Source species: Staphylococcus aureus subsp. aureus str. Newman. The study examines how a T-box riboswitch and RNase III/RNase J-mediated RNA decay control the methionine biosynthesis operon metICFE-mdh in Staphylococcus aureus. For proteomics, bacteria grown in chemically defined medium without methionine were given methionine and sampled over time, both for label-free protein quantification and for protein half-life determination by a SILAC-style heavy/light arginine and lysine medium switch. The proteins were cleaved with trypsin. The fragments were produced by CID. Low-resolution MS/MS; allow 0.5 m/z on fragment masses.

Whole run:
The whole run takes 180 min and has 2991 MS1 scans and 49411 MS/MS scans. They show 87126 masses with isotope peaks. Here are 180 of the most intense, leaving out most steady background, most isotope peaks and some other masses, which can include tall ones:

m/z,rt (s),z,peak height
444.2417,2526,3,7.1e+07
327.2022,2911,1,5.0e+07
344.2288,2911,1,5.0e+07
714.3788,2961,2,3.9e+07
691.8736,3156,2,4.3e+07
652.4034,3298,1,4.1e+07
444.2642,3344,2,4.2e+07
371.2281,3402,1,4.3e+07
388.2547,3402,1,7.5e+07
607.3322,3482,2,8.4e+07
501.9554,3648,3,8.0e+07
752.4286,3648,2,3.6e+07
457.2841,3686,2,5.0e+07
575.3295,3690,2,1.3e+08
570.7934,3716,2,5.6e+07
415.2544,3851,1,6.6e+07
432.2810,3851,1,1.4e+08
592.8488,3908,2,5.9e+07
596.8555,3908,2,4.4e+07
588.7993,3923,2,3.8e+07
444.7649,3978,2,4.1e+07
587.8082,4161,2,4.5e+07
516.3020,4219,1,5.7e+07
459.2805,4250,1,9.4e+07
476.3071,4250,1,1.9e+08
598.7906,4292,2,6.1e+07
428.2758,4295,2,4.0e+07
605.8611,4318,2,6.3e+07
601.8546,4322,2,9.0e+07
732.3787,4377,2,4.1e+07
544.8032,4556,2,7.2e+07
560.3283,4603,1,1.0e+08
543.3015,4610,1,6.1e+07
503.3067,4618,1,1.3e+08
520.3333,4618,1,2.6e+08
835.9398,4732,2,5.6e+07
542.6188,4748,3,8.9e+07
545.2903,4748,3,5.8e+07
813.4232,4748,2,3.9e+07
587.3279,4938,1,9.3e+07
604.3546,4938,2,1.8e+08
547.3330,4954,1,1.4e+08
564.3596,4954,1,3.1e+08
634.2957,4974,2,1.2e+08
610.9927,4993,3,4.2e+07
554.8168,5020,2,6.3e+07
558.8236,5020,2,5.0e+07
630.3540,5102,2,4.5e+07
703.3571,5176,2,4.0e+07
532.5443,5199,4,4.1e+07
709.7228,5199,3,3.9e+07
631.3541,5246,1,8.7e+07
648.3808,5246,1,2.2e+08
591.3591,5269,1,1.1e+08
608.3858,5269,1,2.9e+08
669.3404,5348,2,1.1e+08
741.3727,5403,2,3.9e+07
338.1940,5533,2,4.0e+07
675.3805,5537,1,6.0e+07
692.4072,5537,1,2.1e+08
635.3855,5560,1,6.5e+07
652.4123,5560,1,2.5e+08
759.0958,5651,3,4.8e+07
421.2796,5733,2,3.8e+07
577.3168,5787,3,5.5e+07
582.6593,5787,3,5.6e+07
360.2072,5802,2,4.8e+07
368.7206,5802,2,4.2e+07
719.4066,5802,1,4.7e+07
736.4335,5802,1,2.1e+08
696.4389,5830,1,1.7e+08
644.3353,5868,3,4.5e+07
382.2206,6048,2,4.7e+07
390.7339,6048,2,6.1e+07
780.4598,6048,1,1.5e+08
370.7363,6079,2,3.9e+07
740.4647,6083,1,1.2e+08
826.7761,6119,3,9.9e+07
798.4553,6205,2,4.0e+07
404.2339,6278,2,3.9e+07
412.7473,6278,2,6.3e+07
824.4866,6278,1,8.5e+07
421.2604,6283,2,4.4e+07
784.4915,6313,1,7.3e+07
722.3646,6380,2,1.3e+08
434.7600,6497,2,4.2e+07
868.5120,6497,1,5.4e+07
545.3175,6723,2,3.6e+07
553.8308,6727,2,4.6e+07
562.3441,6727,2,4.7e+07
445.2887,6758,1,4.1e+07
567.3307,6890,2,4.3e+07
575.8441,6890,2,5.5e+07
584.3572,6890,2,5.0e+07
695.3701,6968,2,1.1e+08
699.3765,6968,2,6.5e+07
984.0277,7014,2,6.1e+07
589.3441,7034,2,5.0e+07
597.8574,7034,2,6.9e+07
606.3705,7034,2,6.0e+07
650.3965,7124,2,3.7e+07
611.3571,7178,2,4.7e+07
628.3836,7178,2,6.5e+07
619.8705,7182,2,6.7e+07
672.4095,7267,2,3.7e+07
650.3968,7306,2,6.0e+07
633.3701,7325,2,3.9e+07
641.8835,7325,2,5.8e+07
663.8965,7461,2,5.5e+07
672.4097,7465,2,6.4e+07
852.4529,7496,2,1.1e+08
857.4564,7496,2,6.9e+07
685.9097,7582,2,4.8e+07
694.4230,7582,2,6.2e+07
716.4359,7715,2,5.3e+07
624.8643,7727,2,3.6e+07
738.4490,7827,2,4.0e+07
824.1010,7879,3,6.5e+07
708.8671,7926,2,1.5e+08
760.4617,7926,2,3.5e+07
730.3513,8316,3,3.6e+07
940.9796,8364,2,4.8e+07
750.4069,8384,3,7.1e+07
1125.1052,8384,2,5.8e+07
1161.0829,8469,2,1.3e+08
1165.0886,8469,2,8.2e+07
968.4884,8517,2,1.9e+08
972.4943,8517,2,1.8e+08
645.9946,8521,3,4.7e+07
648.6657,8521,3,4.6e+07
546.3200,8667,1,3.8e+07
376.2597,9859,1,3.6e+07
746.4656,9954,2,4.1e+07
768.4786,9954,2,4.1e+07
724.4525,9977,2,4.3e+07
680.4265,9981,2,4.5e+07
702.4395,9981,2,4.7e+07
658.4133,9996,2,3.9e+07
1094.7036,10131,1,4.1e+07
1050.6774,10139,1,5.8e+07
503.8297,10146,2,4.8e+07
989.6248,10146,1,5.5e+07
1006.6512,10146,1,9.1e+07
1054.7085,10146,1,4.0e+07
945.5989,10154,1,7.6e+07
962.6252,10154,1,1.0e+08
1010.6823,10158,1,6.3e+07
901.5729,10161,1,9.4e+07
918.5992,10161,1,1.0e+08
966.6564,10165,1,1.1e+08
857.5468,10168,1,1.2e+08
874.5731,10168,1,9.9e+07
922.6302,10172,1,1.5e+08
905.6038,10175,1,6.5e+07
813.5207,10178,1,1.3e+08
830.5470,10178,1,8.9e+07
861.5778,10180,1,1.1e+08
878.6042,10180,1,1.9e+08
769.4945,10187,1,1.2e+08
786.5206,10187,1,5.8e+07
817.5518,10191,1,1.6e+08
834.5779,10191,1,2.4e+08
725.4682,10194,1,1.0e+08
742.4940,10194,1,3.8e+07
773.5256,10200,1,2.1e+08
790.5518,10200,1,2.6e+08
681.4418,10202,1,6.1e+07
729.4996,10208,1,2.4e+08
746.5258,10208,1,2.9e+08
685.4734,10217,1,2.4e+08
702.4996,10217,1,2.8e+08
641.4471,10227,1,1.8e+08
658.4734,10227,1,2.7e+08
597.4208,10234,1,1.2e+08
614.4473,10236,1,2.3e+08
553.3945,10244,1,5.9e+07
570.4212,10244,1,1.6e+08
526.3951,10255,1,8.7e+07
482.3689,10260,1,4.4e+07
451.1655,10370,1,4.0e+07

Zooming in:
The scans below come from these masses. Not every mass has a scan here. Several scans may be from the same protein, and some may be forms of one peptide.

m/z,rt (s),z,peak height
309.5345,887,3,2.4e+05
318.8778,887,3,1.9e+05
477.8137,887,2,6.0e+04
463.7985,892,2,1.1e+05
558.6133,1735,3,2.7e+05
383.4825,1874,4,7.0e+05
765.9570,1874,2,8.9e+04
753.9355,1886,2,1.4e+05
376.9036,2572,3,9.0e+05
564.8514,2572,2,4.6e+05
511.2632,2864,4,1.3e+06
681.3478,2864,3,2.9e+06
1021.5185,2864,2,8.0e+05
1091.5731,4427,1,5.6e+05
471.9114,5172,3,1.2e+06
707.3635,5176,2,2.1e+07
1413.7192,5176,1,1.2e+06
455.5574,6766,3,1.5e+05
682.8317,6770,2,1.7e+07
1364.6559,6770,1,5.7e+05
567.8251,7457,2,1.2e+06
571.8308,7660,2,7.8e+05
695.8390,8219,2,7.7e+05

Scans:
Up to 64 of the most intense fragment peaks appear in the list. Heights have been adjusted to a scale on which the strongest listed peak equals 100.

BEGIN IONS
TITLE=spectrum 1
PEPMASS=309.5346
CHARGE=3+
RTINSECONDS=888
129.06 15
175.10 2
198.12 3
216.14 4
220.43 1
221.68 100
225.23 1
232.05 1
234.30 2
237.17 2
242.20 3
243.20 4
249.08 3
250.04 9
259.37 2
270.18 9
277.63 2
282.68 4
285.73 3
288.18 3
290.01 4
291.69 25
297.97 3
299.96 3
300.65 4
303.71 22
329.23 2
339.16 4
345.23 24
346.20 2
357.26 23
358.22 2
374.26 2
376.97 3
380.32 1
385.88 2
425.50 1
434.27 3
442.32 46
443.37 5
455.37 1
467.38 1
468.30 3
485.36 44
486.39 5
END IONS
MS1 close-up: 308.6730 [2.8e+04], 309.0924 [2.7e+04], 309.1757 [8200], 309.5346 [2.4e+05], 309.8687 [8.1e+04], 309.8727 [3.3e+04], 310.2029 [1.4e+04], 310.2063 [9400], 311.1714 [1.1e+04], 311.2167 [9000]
Proposed peptide: RISKPGLR
Estimated confidence: very strong, 99%
Source protein: Small ribosomal subunit protein uS8 (rpsH, A6QJ78)
Ion assignments: a1+ (129.06), y1+ (175.10), y4++ (221.68), a2+ (242.20), b4++ (243.20), b2+ (270.18), y5++ (285.73), y2+ (288.18), b5++ (291.69), precursor-H2O+++ (303.71), y3+ (345.23), b3+ (357.26), b3+ isotope (358.22), y7++ (385.88), y4+ (442.32), y4+ isotope (443.37), b4+ (485.36), b4+ isotope (486.39)

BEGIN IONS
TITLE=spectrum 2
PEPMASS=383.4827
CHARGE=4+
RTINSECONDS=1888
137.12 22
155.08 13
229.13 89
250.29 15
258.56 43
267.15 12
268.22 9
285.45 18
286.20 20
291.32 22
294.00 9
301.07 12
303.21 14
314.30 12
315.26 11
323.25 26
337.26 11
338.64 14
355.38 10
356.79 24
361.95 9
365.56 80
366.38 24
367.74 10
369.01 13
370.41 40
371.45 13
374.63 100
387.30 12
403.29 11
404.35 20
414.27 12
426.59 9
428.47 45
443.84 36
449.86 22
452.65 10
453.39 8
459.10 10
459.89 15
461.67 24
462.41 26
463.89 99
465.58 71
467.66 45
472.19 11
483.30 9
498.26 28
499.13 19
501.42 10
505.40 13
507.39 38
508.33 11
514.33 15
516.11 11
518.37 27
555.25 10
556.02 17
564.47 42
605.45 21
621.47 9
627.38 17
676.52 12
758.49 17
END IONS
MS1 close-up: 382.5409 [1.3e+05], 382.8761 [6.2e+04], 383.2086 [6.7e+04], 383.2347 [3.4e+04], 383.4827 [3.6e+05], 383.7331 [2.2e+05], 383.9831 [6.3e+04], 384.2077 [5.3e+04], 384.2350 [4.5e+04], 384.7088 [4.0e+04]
Proposed peptide: HEK(+8)LELPASNIK(+8)K(+8)
Estimated confidence: very strong, 99%
Source protein: Small ribosomal subunit protein uS8 (rpsH, A6QJ78)
Ion assignments: y1+ (155.08), y7+++ or b4++ (258.56), b2+ (267.15), y2+ (291.32), b5++ (323.25), y7++ or y3-NH3+ (387.30), b3+ (403.29), y3+ (404.35), b7++ (428.47), y8++ (443.84), b8++ (463.89), y12+++ (465.58), b9++ (507.39), y4+ (518.37), b10++ (564.47), y5+ (605.45), b5-H2O+ (627.38), y6+ (676.52), b6+ (758.49)

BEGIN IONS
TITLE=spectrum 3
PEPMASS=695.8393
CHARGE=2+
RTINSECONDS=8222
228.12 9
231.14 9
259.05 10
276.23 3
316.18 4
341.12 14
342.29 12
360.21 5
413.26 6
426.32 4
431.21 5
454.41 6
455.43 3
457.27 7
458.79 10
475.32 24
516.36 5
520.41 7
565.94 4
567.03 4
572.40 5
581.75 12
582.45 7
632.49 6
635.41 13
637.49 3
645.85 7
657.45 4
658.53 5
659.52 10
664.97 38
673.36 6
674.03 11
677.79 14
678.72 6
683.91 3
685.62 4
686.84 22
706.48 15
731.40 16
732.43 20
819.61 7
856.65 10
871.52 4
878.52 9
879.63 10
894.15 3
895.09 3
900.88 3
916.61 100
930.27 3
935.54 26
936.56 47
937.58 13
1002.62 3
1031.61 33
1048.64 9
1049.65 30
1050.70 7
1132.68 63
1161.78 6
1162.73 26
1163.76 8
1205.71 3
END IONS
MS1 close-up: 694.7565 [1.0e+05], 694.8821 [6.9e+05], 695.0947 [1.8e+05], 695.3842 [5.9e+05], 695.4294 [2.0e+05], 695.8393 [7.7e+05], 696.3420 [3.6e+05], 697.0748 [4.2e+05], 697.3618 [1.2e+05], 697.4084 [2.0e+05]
Proposed peptide: (+26)-TMTDPIADMLTR
Estimated confidence: moderate, 80%
Next best: something unlisted (very weak, 20%)
Source protein: Small ribosomal subunit protein uS8 (rpsH, A6QJ78), if the peptide is right
Ion assignments: a2+ (231.14), y2+ (276.23), b3+ (360.21), b4-H2O+ (457.27), y8++ (458.79), b4+ (475.32), y9++ (516.36), y4+ (520.41), y10++ (567.03), b5+ (572.40), y11++ (632.49), y5+ (635.41), a6+ (657.45), precursor-H2O++ (686.84), y6+ (706.48), y7+ (819.61), b8+ (871.52), y8+ (916.61), b9+ (1002.62), y9+ (1031.61), y10+ (1132.68)

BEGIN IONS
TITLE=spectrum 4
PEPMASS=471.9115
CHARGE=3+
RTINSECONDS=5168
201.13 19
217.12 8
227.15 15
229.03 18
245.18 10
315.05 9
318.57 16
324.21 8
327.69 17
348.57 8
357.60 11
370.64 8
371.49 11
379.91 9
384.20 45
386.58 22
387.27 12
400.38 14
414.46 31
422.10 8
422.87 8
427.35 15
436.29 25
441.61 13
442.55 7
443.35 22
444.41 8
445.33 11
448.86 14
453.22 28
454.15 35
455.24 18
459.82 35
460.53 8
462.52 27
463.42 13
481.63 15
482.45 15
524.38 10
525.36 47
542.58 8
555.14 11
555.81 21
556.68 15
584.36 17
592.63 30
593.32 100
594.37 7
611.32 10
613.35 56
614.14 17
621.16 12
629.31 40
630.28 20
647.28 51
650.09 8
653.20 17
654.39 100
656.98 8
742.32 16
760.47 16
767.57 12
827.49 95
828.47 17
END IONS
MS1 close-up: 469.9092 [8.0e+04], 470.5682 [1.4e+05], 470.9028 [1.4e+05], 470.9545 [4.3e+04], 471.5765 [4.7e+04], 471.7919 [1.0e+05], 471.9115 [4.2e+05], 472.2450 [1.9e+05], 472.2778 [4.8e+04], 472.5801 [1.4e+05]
Proposed peptide: DLTTSEIEEQIK(+8)
Estimated confidence: very strong, 99%
Source protein: Large ribosomal subunit protein uL29 (rpmC, P66172)
Ion assignments: a2+ (201.13), b2+ (229.03), b6++ (324.21), y6++ (384.20), b8++ (445.33), y7++ (448.86), y4+ (525.36), y10++ (593.32), b6+ (647.28), y11++ (650.09), y5+ (654.39), b7+ (760.47), y6+ (767.57)

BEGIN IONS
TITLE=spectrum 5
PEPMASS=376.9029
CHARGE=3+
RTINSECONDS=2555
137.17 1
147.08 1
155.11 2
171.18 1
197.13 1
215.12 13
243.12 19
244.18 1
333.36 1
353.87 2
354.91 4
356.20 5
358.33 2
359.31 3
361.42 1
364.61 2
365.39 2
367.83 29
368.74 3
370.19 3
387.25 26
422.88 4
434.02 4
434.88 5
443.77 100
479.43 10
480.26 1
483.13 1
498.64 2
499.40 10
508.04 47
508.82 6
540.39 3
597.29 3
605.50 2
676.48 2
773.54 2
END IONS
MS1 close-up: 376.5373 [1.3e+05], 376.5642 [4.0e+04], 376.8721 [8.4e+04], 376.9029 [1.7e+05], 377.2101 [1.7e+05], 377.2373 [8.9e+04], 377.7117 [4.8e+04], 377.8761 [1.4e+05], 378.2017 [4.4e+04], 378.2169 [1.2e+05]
Proposed peptide: LELPASNIK(+8)K(+8)
Estimated confidence: very strong, 99%
Source protein: Small ribosomal subunit protein uS8 (rpsH, A6QJ78)
Ion assignments: a2+ (215.12), b2+ (243.12), b3+ (356.20), y7++ or y3-NH3+ (387.25), y8-H2O++ (434.88), y8++ (443.77), y9-H2O++ (499.40), y9++ (508.04), y7+ (773.54)

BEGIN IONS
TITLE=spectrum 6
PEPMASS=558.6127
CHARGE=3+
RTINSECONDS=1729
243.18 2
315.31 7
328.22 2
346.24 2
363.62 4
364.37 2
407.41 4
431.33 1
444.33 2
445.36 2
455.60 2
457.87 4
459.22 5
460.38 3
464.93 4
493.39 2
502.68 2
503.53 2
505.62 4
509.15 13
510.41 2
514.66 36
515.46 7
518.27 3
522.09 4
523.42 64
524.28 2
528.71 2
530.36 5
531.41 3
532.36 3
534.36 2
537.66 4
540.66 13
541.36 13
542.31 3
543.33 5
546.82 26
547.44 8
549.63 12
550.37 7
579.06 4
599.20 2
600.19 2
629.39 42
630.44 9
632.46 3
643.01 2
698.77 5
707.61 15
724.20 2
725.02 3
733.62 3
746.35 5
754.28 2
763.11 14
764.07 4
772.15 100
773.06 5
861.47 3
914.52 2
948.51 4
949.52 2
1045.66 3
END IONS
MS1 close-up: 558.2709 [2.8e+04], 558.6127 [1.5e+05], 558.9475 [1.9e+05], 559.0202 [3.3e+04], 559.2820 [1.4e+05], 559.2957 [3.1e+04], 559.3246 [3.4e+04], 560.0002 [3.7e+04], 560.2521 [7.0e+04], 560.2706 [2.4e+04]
Proposed peptide: AHHIVAPSDNNKEEL
Estimated confidence: very strong, 99%
Source protein: Thymidine kinase (tdk, P65230)
Ion assignments: b8++ (407.41), b4+ (459.22), b9++ (464.93), b14-H2O+++ (509.15), y4+ (518.27), y9++ (523.42), b5-NH3+ (541.36), b5-NH3+ isotope (542.31), y10-H2O++ (549.63), b6+ (629.39), b6+ isotope (630.44), y5+ (632.46), b12++ (643.01), b13++ (707.61), y13++ (733.62), y6+ (746.35), b14-H2O++ (763.11), b14++ (772.15), y7+ (861.47), y8+ (948.51), y8+ isotope (949.52), y9+ (1045.66)

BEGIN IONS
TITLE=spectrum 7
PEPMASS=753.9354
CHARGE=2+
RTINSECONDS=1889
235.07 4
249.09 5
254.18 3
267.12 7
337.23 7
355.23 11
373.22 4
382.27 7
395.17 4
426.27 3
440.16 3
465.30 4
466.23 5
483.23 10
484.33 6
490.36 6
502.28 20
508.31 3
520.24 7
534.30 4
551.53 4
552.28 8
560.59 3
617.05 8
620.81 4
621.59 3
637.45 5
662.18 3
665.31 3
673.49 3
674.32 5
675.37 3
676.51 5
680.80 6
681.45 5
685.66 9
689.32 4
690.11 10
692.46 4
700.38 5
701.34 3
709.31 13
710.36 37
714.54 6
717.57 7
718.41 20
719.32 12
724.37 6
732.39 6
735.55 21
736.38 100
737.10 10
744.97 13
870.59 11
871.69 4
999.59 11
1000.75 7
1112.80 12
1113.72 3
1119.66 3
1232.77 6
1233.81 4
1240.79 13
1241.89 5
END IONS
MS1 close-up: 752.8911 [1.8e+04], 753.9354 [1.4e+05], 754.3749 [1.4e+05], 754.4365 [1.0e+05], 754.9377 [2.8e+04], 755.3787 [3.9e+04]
Proposed peptide: HEKLELPASNIKK
Estimated confidence: very strong, 99%
Source protein: Small ribosomal subunit protein uS8 (rpsH, A6QJ78)
Ion assignments: b2-H2O+ (249.09), b2+ (267.12), b3+ (395.17), b4-H2O+ (490.36), y4+ (502.28), b4+ (508.31), b11++ (617.05), b5+ (637.45), y12++ (685.66), b6-H2O+ (732.39), precursor-H2O++ (744.97), y8+ (870.59), y8+ isotope (871.69), y9+ (999.59), y9+ isotope (1000.75), y10+ (1112.80), y10+ isotope (1113.72), b10+ (1119.66), b11+ (1232.77), b11+ isotope (1233.81), y11+ (1240.79), y11+ isotope (1241.89)

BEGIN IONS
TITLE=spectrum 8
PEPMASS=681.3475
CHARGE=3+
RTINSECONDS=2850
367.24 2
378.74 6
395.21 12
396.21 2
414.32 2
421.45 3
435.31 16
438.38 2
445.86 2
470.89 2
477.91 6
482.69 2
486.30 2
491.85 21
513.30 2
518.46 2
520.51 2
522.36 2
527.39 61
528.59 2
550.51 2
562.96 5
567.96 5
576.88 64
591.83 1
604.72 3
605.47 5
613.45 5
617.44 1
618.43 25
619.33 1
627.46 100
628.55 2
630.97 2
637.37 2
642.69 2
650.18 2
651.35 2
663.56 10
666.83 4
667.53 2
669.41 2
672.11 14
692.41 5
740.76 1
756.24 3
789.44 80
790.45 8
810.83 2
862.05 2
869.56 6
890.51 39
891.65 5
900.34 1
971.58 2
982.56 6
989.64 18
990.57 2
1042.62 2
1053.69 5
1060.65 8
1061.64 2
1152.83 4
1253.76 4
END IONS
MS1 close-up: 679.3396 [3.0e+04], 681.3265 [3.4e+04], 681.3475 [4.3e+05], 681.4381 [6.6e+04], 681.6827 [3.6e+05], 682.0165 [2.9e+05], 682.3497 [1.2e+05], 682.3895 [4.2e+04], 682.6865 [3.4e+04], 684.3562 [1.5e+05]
Proposed peptide: YRPHSDIIAVTPSEETAR
Estimated confidence: very strong, 99%
Source protein: Pyruvate kinase (pyk, Q99TG5)
Ion assignments: y7++ (395.21), b7++ (435.31), y8++ (445.86), b8++ (491.85), b9-H2O++ (518.46), b9++ (527.39), b10-H2O++ (567.96), b10++ (576.88), y5+ (605.47), a5+ (613.45), b11-H2O++ (618.43), b11++ (627.46), y6+ (692.41), y7+ (789.44), y7+ isotope (790.45), b7+ (869.56), y8+ (890.51), y8+ isotope (891.65), b8+ (982.56), y9+ (989.64), y9+ isotope (990.57), y10-H2O+ (1042.62), b9+ (1053.69), y10+ (1060.65), y10+ isotope (1061.64), b10+ (1152.83), b11+ (1253.76)

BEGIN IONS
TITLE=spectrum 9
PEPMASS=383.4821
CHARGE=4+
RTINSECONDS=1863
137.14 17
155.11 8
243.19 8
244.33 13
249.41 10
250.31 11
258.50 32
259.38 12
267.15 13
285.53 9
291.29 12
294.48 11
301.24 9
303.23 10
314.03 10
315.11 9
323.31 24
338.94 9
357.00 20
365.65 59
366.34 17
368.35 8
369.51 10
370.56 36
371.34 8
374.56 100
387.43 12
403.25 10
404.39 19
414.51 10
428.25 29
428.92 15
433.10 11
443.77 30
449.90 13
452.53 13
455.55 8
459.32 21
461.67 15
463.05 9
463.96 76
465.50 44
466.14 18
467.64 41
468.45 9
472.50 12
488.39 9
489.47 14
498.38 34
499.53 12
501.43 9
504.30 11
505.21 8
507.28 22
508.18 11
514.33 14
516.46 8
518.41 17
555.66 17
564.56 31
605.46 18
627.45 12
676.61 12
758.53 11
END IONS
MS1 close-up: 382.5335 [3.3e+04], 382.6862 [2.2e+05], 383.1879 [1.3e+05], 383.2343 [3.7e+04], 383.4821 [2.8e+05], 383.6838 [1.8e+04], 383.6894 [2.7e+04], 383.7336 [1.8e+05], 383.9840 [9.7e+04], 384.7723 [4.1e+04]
Same precursor as scan 2 and at about the same time. The peaks in common include that scan's y1+, y2+, y3+, y4+, y5+, y6+, y8++ and y12+++.
Proposed peptide: HEK(+8)LELPASNIK(+8)K(+8)
Estimated confidence: very strong, 99%
Source protein: Small ribosomal subunit protein uS8 (rpsH, A6QJ78)
Ion assignments: y1+ (155.11), y7+++ or b4++ (258.50), b2+ (267.15), y2+ (291.29), b5++ (323.31), y7++ or y3-NH3+ (387.43), b3+ (403.25), y3+ (404.39), b7++ (428.25), y8++ (443.77), b8++ (463.96), y12+++ (465.50), b4-H2O+ or b9-H2O++ (498.38), b9++ (507.28), b4+ (516.46), y4+ (518.41), b10++ (564.56), y5+ (605.46), y6+ (676.61), b6+ (758.53)

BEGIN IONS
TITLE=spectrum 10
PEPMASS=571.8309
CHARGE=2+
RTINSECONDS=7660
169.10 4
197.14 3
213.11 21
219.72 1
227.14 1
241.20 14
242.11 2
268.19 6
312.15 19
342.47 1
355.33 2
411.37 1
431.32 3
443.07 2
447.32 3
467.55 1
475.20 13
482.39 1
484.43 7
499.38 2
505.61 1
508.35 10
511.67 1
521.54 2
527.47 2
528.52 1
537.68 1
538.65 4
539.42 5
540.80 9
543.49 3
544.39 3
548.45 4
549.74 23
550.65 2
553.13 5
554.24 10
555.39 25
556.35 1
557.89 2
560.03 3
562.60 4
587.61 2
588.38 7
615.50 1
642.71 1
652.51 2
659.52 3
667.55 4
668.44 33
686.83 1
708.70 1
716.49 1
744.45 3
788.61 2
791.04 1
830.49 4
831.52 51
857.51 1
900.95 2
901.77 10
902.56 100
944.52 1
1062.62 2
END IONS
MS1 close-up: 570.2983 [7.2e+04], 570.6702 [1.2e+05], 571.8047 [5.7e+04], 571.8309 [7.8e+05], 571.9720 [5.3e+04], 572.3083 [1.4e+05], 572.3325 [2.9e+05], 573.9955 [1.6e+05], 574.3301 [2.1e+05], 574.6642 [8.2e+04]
Proposed peptide: LTPFSLEISK(+8)
Estimated confidence: strong, 90%
Source protein: Uncharacterized protein (BN1321_480004, Q6I7E4)
Ion assignments: b2-H2O+ (197.14), b3+ (312.15), y3+ (355.33), a4+ (431.32), y4+ (484.43), b6+ (659.52), y6-NH3+ (667.55), y7+ (831.52), b8+ (901.77)

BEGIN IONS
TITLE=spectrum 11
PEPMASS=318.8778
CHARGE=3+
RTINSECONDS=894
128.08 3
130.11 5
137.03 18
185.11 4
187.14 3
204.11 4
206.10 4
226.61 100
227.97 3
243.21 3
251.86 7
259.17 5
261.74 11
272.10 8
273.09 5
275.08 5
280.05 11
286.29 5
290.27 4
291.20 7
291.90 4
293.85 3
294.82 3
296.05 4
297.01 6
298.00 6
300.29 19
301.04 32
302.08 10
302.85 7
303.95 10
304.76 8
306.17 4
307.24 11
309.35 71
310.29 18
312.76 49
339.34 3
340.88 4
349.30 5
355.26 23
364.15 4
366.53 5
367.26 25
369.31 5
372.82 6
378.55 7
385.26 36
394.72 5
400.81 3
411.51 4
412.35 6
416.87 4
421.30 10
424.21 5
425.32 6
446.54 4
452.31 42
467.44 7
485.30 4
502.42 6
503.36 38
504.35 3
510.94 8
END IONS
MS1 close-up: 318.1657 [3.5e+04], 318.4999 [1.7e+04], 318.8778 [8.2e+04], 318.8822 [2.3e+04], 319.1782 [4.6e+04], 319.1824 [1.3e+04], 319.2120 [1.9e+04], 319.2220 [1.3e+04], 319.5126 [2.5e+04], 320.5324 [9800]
Proposed peptide: R(+10)ISK(+8)PGLR(+10)
Estimated confidence: very strong, 99%
Source protein: Small ribosomal subunit protein uS8 (rpsH, A6QJ78)
Ion assignments: y1+ (185.11), y4++ (226.61), b5++ (301.04), y3+ (355.26), b3+ (367.26), y4+ (452.31), b4+ (503.36), b4+ isotope (504.35)

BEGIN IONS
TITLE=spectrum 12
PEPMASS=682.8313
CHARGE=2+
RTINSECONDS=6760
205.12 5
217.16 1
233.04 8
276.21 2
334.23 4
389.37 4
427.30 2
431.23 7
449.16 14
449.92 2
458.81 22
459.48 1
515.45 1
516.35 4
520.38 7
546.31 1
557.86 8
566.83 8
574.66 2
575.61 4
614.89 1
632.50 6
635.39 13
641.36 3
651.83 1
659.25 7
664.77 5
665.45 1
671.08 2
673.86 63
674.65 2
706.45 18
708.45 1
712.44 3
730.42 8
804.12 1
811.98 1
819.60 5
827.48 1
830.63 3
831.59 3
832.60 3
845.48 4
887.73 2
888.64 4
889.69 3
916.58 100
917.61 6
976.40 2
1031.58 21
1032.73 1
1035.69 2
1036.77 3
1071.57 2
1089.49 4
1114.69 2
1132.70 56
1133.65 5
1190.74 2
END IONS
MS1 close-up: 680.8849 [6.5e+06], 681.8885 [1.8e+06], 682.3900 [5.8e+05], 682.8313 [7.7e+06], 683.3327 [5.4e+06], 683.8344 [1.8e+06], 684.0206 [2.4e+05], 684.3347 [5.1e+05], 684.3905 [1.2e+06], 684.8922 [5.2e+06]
Proposed peptide: TMTDPIADMLTR
Estimated confidence: very strong, 99%
Source protein: Small ribosomal subunit protein uS8 (rpsH, A6QJ78)
Ion assignments: a2+ (205.12), b2+ (233.04), y2+ (276.21), b3+ (334.23), y3+ (389.37), b4-H2O+ (431.23), b4+ (449.16), y8++ (458.81), y9++ (516.35), y4+ (520.38), b5+ (546.31), y10-H2O++ (557.86), y10++ (566.83), y11++ (632.50), y5+ (635.39), b6-H2O+ (641.36), b6+ (659.25), precursor-H2O++ (673.86), y6+ (706.45), b7-H2O+ (712.44), b7+ (730.42), y7+ (819.60), b8-H2O+ (827.48), b8+ (845.48), y8+ (916.58), y8+ isotope (917.61), b9+ (976.40), y9+ (1031.58), y9+ isotope (1032.73), b10-H2O+ (1071.57), b10+ (1089.49), y10+ (1132.70), y10+ isotope (1133.65)

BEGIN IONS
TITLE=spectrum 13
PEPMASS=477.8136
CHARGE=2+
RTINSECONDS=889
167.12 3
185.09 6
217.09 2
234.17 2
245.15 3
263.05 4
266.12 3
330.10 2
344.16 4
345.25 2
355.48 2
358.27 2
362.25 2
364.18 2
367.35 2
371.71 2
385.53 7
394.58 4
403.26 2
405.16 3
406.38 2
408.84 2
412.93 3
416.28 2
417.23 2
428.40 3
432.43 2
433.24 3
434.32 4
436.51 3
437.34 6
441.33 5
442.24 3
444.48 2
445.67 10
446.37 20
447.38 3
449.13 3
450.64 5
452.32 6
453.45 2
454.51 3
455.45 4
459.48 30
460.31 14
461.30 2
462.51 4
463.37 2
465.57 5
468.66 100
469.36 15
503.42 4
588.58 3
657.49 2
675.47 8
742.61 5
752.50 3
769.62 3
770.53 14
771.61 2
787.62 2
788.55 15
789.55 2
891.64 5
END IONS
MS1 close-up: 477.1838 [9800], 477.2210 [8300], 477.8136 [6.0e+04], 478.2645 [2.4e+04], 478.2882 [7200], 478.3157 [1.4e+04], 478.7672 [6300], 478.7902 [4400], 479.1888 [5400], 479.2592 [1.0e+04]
Same neutral mass as scan 11, in a different charge state and at about the same time. The peaks in common include that scan's b4+, y1+ and y4+.
Proposed peptide: R(+10)ISK(+8)PGLR(+10)
Estimated confidence: very strong, 99%
Source protein: Small ribosomal subunit protein uS8 (rpsH, A6QJ78)
Ion assignments: y1-H2O+ (167.12), y1+ (185.09), y4-H2O+ (434.32), y4+ (452.32), y4+ isotope (453.45), precursor-H2O++ (468.66), b4+ (503.42), y6+ (675.47), b7-H2O+ (752.50), b7+ (770.53), y7+ (788.55), y7+ isotope (789.55)

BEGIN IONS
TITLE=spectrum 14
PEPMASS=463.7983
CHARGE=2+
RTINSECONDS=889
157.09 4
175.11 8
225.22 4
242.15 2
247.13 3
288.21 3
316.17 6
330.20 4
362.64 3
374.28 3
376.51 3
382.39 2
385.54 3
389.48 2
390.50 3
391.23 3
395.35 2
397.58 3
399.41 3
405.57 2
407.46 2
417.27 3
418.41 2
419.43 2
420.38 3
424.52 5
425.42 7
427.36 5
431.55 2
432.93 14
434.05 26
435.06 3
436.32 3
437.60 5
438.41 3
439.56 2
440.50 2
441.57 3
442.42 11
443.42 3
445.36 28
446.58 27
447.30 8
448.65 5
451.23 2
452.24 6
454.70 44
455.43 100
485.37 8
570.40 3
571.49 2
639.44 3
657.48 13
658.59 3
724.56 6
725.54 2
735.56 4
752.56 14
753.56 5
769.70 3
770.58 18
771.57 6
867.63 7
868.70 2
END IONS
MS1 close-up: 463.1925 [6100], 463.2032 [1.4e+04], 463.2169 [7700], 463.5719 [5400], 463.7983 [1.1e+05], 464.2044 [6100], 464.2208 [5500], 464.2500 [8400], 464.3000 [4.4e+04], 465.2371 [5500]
The same neutral mass as scan 1, at another charge and at about the same time. Recurring here: scan 1's b4+, y1+, y2+ and y4+.
Proposed peptide: RISKPGLR
Estimated confidence: very strong, 99%
Source protein: Small ribosomal subunit protein uS8 (rpsH, A6QJ78)
Ion assignments: y1+ (175.11), y2+ (288.21), y4+ (442.42), y4+ isotope (443.42), precursor-H2O++ (454.70), b4+ (485.37), y5+ (570.40), y6+ (657.48), y6+ isotope (658.59), a7+ (724.56), b7-NH3+ (735.56), b7+ (752.56), y7+ (770.58), y7+ isotope (771.57)

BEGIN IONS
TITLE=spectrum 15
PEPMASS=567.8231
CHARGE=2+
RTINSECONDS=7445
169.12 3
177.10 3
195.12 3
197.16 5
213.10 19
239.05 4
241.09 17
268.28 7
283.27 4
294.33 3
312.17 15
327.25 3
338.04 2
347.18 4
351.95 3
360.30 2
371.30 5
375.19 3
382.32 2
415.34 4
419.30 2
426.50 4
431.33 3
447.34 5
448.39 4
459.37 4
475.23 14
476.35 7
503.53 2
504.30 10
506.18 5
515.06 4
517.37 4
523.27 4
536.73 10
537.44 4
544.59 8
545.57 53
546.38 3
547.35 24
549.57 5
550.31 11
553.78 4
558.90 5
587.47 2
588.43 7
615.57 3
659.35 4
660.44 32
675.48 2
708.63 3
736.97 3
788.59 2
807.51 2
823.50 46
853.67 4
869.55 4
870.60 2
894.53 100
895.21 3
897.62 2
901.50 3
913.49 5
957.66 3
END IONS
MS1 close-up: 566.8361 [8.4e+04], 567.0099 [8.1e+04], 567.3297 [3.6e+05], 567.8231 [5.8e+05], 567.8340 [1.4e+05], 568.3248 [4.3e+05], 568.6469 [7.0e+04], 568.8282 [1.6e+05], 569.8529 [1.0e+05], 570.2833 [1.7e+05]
Compared with scan 10, the neutral mass is about 8.02 Da lighter. Recurring here: scan 10's b3+ and b8+. Shifted by that mass: that scan's y3+ to 347.18, y7+ to 823.50.
Proposed peptide: LTPFSLEISK
Estimated confidence: strong, 90%
Source protein: Uncharacterized protein (BN1321_480004, Q6I7E4)
Ion assignments: b2-H2O+ (197.16), b3-H2O+ (294.33), b3+ (312.17), y3+ (347.18), a4+ (431.33), b7+ (788.59), y7+ (823.50), b8+ (901.50)

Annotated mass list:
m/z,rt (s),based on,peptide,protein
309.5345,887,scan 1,RISKPGLR,rpsH
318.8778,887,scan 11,R(+10)ISK(+8)PGLR(+10),rpsH
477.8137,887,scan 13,R(+10)ISK(+8)PGLR(+10),rpsH
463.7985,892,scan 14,RISKPGLR,rpsH
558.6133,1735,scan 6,AHHIVAPSDNNKEEL,tdk
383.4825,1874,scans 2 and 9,HEK(+8)LELPASNIK(+8)K(+8),rpsH
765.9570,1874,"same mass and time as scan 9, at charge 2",HEK(+8)LELPASNIK(+8)K(+8),rpsH
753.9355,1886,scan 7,HEKLELPASNIKK,rpsH
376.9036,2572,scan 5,LELPASNIK(+8)K(+8),rpsH
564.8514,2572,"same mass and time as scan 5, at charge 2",LELPASNIK(+8)K(+8),rpsH
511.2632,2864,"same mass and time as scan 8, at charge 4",YRPHSDIIAVTPSEETAR,pyk
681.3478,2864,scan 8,YRPHSDIIAVTPSEETAR,pyk
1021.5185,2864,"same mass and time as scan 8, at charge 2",YRPHSDIIAVTPSEETAR,pyk
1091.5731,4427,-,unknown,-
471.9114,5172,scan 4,DLTTSEIEEQIK(+8),rpmC
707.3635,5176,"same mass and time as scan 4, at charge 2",DLTTSEIEEQIK(+8),rpmC
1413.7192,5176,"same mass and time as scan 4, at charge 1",DLTTSEIEEQIK(+8),rpmC
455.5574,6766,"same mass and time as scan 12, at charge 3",TMTDPIADMLTR,rpsH
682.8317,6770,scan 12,TMTDPIADMLTR,rpsH
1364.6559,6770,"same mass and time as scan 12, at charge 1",TMTDPIADMLTR,rpsH
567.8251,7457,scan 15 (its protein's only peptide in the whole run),LTPFSLEISK,Uncharacterized protein (Q6I7E4) (rests on one peptide)
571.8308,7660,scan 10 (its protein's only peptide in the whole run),LTPFSLEISK(+8),Uncharacterized protein (Q6I7E4) (rests on one peptide)
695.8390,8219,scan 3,(+26)-TMTDPIADMLTR (uncertain),"rpsH, if the peptide is right"

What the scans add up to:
- Scans 1, 2, 5, 7, 9, 11, 12, 13 and 14: 4 peptides of Small ribosomal subunit protein uS8 (rpsH, A6QJ78). These scans cover residues 2-13, 22-34 and 79-86 of its 132 residues. Scan 3 may belong here too.